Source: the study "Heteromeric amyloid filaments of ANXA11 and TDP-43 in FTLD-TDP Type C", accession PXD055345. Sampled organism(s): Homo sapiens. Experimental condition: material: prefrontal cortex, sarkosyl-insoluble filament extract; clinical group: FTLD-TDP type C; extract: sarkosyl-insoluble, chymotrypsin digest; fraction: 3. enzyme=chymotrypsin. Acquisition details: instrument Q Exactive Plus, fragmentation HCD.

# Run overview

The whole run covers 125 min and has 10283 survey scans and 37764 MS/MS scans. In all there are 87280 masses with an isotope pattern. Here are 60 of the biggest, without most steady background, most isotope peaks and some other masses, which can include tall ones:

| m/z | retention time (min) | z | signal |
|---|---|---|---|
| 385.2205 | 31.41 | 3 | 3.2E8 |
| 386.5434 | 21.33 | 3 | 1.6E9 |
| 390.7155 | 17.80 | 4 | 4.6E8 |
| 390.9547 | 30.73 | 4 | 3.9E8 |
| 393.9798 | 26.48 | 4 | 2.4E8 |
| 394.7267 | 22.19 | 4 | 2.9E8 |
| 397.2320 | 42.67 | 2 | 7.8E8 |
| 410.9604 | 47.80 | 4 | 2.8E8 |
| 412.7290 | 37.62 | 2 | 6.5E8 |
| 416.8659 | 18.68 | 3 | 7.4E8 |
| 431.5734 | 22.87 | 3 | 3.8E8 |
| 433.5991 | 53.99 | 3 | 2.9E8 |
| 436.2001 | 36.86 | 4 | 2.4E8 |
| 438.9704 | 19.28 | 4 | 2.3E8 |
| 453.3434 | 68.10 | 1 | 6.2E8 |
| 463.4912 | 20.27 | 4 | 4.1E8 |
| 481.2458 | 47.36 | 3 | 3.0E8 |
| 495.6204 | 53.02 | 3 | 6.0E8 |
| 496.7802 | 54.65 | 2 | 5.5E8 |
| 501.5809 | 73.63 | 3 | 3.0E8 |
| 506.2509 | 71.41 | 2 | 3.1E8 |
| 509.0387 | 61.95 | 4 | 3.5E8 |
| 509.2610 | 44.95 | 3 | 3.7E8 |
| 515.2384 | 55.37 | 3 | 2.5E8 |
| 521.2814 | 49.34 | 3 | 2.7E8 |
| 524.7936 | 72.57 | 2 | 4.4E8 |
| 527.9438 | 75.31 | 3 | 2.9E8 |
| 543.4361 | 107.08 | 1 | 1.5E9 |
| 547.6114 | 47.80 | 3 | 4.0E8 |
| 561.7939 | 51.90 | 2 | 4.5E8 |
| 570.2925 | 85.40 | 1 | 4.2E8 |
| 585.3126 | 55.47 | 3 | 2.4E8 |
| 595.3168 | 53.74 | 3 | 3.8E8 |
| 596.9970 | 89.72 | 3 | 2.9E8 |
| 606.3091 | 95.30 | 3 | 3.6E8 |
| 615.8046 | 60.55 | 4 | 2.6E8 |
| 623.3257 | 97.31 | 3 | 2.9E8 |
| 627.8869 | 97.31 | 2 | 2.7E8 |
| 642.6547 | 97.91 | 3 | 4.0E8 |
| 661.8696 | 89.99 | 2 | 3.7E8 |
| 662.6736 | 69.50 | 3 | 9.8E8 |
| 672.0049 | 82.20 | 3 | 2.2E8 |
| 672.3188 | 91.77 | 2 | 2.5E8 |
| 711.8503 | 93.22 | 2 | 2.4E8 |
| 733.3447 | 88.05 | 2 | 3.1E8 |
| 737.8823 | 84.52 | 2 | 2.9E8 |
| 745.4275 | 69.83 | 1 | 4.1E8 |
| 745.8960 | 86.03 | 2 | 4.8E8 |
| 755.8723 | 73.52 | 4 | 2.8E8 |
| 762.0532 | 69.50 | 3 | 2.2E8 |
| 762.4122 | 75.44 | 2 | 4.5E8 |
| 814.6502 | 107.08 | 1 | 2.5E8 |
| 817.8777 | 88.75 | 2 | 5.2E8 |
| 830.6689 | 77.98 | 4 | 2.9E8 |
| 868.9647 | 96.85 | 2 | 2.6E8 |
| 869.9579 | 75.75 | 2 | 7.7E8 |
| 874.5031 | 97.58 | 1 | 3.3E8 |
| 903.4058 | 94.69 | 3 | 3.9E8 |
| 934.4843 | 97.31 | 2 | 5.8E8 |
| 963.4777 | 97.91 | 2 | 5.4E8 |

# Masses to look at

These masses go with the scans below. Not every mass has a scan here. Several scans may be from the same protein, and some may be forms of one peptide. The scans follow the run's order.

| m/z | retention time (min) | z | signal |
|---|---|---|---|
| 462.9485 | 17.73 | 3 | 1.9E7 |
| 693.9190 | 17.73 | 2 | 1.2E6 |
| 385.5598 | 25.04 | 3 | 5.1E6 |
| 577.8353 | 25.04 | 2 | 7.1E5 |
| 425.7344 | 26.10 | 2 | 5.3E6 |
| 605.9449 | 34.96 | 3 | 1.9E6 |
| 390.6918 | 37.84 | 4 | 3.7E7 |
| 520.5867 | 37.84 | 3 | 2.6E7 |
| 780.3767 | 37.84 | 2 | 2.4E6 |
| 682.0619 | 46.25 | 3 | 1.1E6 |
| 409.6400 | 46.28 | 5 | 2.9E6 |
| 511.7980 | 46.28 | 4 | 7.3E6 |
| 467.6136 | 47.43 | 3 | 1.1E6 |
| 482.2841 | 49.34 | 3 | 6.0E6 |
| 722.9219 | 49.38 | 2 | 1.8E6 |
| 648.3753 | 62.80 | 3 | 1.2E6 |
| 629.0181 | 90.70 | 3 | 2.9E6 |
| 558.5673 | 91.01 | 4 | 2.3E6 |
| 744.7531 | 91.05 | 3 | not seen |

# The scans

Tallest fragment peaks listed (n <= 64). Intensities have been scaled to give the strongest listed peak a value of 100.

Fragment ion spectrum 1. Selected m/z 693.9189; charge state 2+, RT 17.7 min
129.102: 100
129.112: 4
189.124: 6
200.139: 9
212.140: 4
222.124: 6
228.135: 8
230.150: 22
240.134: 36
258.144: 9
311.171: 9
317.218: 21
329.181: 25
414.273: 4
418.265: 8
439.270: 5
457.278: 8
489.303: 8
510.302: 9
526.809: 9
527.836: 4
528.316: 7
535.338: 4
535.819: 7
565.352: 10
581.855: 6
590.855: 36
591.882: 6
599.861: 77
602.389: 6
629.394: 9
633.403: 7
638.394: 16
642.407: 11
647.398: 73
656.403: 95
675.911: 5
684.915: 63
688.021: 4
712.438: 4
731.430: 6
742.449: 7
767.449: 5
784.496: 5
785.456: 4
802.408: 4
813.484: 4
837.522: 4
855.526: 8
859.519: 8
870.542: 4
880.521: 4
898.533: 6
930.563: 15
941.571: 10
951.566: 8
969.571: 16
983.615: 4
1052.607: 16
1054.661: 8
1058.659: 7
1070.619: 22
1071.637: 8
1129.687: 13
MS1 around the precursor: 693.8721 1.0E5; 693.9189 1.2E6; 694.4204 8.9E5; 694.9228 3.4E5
Best match: EKAKAKELATKLG, 0.99
What each peak is: 189.124 y2, 200.139 int. KA, 230.150 a2, 240.134 b2-H2O, 258.144 b2, 311.171 b3-H2O, 317.218 y3, 329.181 b3, 414.273 int. LATK, 418.265 y4, 439.270 b4-H2O, 457.278 b4, 489.303 y5, 510.302 b5-H2O, 526.809 b10-H2O++, 528.316 b5, 535.819 b10++, 565.352 y11++, 590.855 b11-H2O++, 599.861 b11++, 602.389 y6, 629.394 y12++, 638.394 b6-H2O, 647.398 b12-H2O++, 656.403 b6, 684.915 p-H2O++, 731.430 y7, 767.449 b7-H2O, 785.456 b7, 859.519 y8, 870.542 a8, 880.521 b8-H2O, 898.533 b8, 930.563 y9, 941.571 a9, 951.566 b9-H2O, 969.571 b9, 1052.607 b10-H2O, 1058.659 y10, 1070.619 b10, 1129.687 y11

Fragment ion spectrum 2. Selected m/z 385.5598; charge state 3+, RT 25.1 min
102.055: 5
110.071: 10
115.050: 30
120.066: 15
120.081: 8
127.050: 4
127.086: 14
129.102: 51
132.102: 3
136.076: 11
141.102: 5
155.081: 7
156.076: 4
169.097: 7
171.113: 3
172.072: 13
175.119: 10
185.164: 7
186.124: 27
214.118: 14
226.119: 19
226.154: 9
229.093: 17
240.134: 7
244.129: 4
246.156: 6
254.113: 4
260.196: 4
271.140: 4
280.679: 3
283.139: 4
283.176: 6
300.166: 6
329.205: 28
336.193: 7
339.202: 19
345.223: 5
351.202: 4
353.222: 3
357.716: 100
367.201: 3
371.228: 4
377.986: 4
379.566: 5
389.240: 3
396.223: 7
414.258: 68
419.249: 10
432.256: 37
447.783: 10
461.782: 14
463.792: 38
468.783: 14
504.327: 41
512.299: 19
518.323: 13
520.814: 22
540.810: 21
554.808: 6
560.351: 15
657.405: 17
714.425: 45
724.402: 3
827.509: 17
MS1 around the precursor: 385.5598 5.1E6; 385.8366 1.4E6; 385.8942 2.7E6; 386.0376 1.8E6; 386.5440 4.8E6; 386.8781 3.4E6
Best match: GGNVLGPKSVAR, 0.99
What each peak is: 115.050 b2, 127.086 int. GP-CO, 155.081 int. GP, 171.113 int. LG, 172.072 int. GN, 175.119 y1, 186.124 int. NV-CO, 214.118 int. NV, 226.154 int. PK, 229.093 b3, 246.156 y2, 271.140 int. GNV, 280.679 y5++, 283.176 int. GPK, 329.205 y6++, 345.223 y3, 357.716 y7++, 414.258 y8++, 432.256 y4, 463.792 y9++, 512.299 y10-NH3++, 520.814 y10++, 540.810 y11-NH3++, 560.351 y5, 657.405 y6, 714.425 y7, 827.509 y8

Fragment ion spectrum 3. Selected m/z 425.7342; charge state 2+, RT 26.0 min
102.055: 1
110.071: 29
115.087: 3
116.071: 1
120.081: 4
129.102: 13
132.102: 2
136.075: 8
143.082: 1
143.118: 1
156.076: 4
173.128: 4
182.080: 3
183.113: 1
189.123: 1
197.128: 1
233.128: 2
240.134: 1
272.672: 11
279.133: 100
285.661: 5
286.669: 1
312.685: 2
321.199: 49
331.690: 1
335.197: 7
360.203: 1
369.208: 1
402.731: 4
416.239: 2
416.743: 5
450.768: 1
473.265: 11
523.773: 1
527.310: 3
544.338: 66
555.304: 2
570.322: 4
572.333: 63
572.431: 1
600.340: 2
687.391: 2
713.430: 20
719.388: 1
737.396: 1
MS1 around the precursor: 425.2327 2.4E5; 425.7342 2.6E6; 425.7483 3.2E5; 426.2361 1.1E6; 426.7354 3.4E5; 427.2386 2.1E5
Best match: RKMGVPY, 0.95
What each peak is: 136.075 Y immonium, 182.080 y1, 197.128 int. VP, 279.133 y2, 286.669 b5++, 335.197 b6++, 416.239 b3, 473.265 b4, 544.338 a5, 555.304 b5-NH3, 572.333 b5

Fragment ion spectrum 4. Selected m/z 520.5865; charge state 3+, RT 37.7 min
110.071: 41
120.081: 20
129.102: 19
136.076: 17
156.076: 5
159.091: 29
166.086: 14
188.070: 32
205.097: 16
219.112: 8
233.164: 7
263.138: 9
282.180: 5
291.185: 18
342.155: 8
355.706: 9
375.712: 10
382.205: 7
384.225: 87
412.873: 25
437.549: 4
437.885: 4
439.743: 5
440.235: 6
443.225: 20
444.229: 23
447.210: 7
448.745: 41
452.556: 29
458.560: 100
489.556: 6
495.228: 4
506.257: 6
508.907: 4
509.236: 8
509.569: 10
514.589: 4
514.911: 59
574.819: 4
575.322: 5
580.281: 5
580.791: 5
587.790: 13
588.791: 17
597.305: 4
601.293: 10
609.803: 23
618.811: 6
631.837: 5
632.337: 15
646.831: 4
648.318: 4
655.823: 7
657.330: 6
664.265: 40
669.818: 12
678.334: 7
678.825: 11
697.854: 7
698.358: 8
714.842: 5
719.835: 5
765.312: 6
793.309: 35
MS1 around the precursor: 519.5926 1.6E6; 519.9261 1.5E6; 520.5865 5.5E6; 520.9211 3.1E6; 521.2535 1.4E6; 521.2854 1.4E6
Best match: NDRYDEIRRHW, 0.99
What each peak is: 110.071 H immonium, 136.076 Y immonium, 159.091 W immonium, 205.097 y1, 342.155 y2, 375.712 y5-NH3++, 384.225 y5++, 439.743 y6-H2O++, 440.235 y6-NH3++, 444.229 y9+++, 448.745 y6++, 506.257 y7++, 514.589 p-H2O+++, 514.911 p-NH3+++, 587.790 y8++, 601.293 b9-NH3++, 609.803 b9++, 657.330 y9-NH3++, 664.265 b5, 669.818 b10-NH3++, 678.334 b10++, 714.842 y10-NH3++, 765.312 a6, 793.309 b6

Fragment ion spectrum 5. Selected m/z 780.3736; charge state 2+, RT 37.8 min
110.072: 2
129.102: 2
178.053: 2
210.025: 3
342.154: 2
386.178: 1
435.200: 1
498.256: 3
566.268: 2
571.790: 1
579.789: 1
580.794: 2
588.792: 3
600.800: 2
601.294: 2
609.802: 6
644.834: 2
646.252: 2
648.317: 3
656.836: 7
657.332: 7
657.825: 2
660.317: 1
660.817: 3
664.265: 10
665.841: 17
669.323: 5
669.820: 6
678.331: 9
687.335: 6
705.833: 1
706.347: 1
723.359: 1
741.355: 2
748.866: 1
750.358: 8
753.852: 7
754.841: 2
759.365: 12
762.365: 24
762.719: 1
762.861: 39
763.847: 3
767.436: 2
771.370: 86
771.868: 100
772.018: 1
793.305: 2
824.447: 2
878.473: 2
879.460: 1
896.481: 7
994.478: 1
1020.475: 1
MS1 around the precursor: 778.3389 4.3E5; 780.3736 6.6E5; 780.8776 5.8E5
Same neutral mass as scan 4, at another charge and at about the same time. Shared peaks include that scan's b5, b6, b9++, b10++ and y2.
Best match: NDRYDEIRRHW, 0.99
What each peak is: 110.072 H immonium, 342.154 y2, 386.178 b3, 435.200 int. DRY, 498.256 y3, 600.800 b9-H2O++, 601.294 b9-NH3++, 609.802 b9++, 646.252 b5-H2O, 656.836 y9-H2O++, 657.332 y9-NH3++, 664.265 b5, 665.841 y9++, 669.323 b10-H2O++, 669.820 b10-NH3++, 678.331 b10++, 723.359 y10++, 767.436 y5, 771.370 p-H2O++, 771.868 p-NH3++, 793.305 b6, 878.473 y6-H2O, 879.460 y6-NH3, 896.481 y6, 994.478 y7-NH3

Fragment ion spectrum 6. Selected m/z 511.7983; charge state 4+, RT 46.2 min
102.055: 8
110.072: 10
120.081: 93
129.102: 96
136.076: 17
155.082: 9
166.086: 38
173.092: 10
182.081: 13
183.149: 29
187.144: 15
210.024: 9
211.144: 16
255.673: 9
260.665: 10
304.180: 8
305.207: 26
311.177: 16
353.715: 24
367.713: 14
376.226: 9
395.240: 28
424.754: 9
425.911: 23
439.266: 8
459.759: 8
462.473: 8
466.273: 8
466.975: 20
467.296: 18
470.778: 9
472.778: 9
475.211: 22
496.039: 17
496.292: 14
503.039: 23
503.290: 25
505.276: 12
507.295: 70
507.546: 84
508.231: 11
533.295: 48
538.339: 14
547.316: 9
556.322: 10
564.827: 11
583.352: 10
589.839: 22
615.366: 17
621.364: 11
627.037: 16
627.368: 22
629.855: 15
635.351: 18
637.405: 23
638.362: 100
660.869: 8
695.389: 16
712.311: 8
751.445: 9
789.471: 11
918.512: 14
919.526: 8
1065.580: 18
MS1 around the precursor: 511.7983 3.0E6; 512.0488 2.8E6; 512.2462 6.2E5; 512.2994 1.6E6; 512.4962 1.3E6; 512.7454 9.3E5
Best match: EAKKVVNPLFEKRPKNF, 0.99
What each peak is: 102.055 a1, 120.081 F immonium, 166.086 y1, 173.092 a2, 183.149 int. PL-CO, 211.144 int. PL, 376.226 b10+++, 395.240 y6++, 424.754 b8-H2O++, 425.911 y10+++, 439.266 b4-H2O, 459.759 y7++, 505.276 y4, 507.295 p-H2O++++, 507.546 p-NH3++++, 533.295 y8++, 538.339 b5-H2O, 589.839 y9++, 615.366 y15+++, 627.037 b16+++, 627.368 b16+++ 13C, 629.855 y10-NH3++, 637.405 b6-H2O, 638.362 y10++, 695.389 y11++, 751.445 b7-H2O, 789.471 y6, 918.512 y7, 1065.580 y8

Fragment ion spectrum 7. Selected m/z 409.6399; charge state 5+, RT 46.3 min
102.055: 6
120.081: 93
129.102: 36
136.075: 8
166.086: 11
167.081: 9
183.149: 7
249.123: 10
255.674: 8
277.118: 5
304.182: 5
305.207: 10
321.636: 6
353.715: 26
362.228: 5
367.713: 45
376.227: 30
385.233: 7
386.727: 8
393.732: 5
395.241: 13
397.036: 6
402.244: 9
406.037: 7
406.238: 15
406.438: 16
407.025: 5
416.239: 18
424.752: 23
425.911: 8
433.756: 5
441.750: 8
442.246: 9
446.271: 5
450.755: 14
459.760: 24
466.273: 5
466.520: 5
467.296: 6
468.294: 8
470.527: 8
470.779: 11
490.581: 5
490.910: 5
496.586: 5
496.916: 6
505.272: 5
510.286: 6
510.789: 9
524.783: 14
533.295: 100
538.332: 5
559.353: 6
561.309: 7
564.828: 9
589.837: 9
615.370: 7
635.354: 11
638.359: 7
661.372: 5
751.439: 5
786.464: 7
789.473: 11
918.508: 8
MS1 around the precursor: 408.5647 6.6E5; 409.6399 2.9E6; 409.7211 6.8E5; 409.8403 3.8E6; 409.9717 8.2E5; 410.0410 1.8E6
The same neutral mass as scan 6, in a different charge state and at about the same time. Recurring here: scan 6's y6++, y7, y7++, y8++, y9++, y10++, y10+++ and y15+++.
Best match: EAKKVVNPLFEKRPKNF, 0.99
What each peak is: 102.055 a1, 120.081 F immonium, 166.086 y1, 249.123 int. FE-CO, 277.118 int. FE, 376.227 b10+++, 385.233 b7++, 386.727 y6-NH3++, 395.241 y6++, 406.037 p-H2O^5, 406.238 p-NH3^5, 406.438 p-NH3^5 13C, 424.752 b8-H2O++, 425.911 y10+++, 433.756 b8++, 450.755 y7-H2O++, 459.760 y7++, 505.272 y4, 524.783 y8-NH3++, 533.295 y8++, 538.332 b5-H2O, 589.837 y9++, 615.370 y15+++, 638.359 y10++, 661.372 y5, 751.439 b7-H2O, 789.473 y6, 918.508 y7

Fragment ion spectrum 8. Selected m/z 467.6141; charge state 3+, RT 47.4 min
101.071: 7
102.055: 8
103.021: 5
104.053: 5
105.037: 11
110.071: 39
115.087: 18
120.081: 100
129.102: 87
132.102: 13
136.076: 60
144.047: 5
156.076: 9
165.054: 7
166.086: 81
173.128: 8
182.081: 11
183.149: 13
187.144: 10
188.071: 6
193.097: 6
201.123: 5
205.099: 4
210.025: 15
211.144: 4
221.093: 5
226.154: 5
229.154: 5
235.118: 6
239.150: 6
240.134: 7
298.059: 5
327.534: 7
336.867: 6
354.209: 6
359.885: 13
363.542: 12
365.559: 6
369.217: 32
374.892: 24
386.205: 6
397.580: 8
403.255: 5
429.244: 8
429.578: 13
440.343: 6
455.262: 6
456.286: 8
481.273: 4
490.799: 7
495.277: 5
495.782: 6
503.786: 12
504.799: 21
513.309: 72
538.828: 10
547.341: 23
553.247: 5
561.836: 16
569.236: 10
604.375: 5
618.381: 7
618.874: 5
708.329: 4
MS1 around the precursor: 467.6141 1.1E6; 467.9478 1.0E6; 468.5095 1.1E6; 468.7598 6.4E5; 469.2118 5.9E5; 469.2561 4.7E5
Best match: KQEAKKVVNPLF, 0.90
What each peak is: 101.071 Q immonium, 102.055 E immonium, 120.081 b2-H2O++, 166.086 y1, 239.150 b2-H2O, 240.134 b2-NH3, 386.205 b3, 456.286 b8++, 504.799 b9-NH3++, 513.309 b9++, 561.836 b10++, 618.381 b11++

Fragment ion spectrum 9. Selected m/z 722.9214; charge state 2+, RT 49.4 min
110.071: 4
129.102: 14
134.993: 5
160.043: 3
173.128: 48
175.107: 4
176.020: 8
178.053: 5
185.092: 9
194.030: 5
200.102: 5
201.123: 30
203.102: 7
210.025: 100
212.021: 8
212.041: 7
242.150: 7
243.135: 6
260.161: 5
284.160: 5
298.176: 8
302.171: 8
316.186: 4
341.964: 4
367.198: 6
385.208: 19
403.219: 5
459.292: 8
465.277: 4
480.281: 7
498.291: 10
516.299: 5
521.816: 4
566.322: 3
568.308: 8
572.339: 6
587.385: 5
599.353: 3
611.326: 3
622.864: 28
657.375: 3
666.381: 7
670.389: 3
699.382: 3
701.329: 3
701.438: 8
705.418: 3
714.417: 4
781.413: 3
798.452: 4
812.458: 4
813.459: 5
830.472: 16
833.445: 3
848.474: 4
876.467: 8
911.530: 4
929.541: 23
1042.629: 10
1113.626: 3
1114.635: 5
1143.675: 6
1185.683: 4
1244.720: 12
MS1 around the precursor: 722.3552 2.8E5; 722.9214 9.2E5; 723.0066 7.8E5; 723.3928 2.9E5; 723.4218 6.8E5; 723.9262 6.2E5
Best match: TVTTLVENKKAQL, 0.99
What each peak is: 173.128 a2, 175.107 int. TT-CO, 185.092 int. TT-H2O, 200.102 int. AQ, 201.123 b2, 203.102 int. TT, 242.150 y2-H2O, 243.135 y2-NH3, 260.161 y2, 284.160 b3-H2O, 298.176 int. TTL-H2O, 302.171 b3, 316.186 int. TTL, 385.208 b4-H2O, 403.219 b4, 459.292 y4, 465.277 y8++, 498.291 b5-H2O, 516.299 b5, 521.816 y9++, 572.339 y10++, 587.385 y5, 622.864 y11++, 657.375 b12++, 812.458 y7-H2O, 830.472 y7, 911.530 y8-H2O, 929.541 y8, 1042.629 y9, 1143.675 y10, 1185.683 b11, 1244.720 y11

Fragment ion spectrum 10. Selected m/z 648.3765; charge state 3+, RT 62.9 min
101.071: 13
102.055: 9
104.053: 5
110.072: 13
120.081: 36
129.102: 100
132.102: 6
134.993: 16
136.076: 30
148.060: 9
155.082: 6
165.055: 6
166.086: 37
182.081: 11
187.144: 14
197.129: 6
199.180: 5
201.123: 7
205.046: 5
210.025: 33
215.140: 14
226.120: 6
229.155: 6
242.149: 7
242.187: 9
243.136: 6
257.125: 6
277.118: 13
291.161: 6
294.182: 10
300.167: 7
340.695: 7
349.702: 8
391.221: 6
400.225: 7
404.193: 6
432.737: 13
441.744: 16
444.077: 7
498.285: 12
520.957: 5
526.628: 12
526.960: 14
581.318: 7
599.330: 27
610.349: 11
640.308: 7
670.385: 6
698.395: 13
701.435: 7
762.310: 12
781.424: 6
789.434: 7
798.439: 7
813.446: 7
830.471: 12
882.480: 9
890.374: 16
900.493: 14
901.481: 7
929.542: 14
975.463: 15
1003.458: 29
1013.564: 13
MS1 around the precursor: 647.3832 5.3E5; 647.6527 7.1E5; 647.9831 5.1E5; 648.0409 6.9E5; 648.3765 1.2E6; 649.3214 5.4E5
Best match: RAGVNTVTTLVENKKAQL isolated at M+1, 0.99
What each peak is: 101.071 Q immonium, 102.055 E immonium, 132.102 y1, 242.149 y2-H2O, 243.136 y2-NH3, 291.161 b6-H2O++, 300.167 b6++, 340.695 b7-H2O++, 349.702 b7++, 391.221 b8-H2O++, 400.225 b8++, 441.744 b9-H2O++, 498.285 b5, 581.318 b6-H2O, 599.330 b6, 698.395 b7, 701.435 y6, 781.424 b8-H2O, 813.446 y7-NH3, 830.471 y7, 882.480 b9-H2O, 900.493 b9, 929.542 y8, 1013.564 b10

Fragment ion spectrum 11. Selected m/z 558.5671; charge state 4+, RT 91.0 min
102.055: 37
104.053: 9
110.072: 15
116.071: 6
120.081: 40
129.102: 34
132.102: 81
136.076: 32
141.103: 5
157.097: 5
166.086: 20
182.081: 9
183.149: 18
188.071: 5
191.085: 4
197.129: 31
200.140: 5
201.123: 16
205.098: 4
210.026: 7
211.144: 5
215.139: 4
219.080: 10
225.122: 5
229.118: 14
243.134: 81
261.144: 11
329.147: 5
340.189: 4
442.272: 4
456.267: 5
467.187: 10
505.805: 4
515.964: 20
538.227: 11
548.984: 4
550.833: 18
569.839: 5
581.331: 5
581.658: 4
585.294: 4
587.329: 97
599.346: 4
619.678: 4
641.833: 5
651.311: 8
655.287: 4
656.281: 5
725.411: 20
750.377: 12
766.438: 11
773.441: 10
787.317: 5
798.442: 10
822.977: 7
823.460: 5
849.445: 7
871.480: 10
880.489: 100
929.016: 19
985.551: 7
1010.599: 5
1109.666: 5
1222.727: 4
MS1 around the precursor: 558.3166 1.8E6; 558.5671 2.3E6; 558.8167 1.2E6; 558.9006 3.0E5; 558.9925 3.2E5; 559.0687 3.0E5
Best match: VENKKAQLVVIAHDVDPIEL isolated at M+1, 0.99
What each peak is: 102.055 E immonium, 110.072 H immonium, 132.102 y1, 183.149 int. PI-CO, 200.140 int. KA, 201.123 a2, 211.144 int. PI, 229.118 b2, 243.134 y2-H2O, 261.144 y2, 340.189 int. PIE, 456.267 b8++, 467.187 int. HDVD, 505.805 b9++, 515.964 b14+++, 548.984 b15+++, 587.329 b16+++, 599.346 b5, 619.678 b17+++, 773.441 b14++, 798.442 b7, 822.977 b15++, 871.480 b16-H2O++, 880.489 b16++, 929.016 b17++, 985.551 b18++, 1010.599 b9, 1109.666 b10

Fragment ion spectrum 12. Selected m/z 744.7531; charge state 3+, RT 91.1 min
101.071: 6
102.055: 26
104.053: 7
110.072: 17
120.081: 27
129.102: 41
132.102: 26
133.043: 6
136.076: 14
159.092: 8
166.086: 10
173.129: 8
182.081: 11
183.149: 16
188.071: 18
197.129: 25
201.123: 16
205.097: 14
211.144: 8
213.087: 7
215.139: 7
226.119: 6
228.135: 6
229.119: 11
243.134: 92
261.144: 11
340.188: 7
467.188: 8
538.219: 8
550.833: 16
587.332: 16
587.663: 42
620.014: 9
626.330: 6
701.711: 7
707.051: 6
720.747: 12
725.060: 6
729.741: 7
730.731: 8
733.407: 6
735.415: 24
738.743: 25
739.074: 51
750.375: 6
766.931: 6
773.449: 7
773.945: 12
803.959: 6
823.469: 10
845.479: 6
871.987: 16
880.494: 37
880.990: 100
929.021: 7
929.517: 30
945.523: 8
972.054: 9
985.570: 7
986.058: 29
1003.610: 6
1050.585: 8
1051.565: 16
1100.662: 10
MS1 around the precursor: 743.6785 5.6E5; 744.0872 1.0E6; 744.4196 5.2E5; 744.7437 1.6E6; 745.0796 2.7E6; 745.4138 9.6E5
Best match: VEN[+0.9840]KKAQLVVIAHDVDPIEL isolated at M+1, 0.55
What each peak is: 101.071 Q immonium, 102.055 E immonium, 110.072 H immonium, 132.102 y1, 183.149 int. PI-CO, 201.123 a2, 211.144 int. PI, 213.087 int. DP, 229.119 b2, 243.134 y2-H2O, 261.144 y2, 340.188 int. PIE, 467.188 int. HDVD, 738.743 p-NH3+++, 739.074 p-NH3+++ 13C, 773.945 b14++, 823.469 b15++, 871.987 b16-H2O++, 880.494 y16++, 880.990 b16++, 929.517 b17++, 986.058 b18++, 1050.585 b19++

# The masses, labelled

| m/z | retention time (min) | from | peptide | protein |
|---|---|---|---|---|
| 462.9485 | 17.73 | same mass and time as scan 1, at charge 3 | EKAKAKELATKLG | RPL7A |
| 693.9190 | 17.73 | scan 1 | EKAKAKELATKLG | RPL7A |
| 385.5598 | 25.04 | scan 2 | GGNVLGPKSVAR | RPL7A |
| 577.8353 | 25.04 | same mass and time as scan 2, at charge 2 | GGNVLGPKSVAR | RPL7A |
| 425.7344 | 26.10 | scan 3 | RKMGVPY | RPL7A |
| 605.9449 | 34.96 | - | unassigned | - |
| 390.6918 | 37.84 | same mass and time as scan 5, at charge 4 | NDRYDEIRRHW | RPL7A |
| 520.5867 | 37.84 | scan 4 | NDRYDEIRRHW | RPL7A |
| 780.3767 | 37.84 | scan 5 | NDRYDEIRRHW | RPL7A |
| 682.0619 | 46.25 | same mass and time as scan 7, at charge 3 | EAKKVVNPLFEKRPKNF | RPL7A |
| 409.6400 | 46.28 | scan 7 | EAKKVVNPLFEKRPKNF | RPL7A |
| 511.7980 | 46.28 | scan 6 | EAKKVVNPLFEKRPKNF | RPL7A |
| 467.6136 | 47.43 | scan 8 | KQEAKKVVNPLF | RPL7A |
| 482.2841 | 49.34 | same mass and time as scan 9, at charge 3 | TVTTLVENKKAQL | RPL7A |
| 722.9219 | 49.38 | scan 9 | TVTTLVENKKAQL | RPL7A |
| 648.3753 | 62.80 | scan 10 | RAGVNTVTTLVENKKAQL isolated at M+1 | RPL7A |
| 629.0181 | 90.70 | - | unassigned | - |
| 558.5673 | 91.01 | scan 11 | VENKKAQLVVIAHDVDPIEL isolated at M+1 | RPL7A |
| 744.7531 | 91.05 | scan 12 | VEN[+0.9840]KKAQLVVIAHDVDPIEL isolated at M+1 (uncertain) | RPL7A, if the peptide is right |

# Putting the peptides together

- Scans 1, 2, 3, 4, 5, 6, 7, 8, 9, 10 and 11: 9 peptides of Large ribosomal subunit protein eL8 (RPL7A, P62424). These scans cover residues 21-39, 137-166, 175-181, 227-249 and 254-266 of its 266 residues. Scan 12 may belong here too.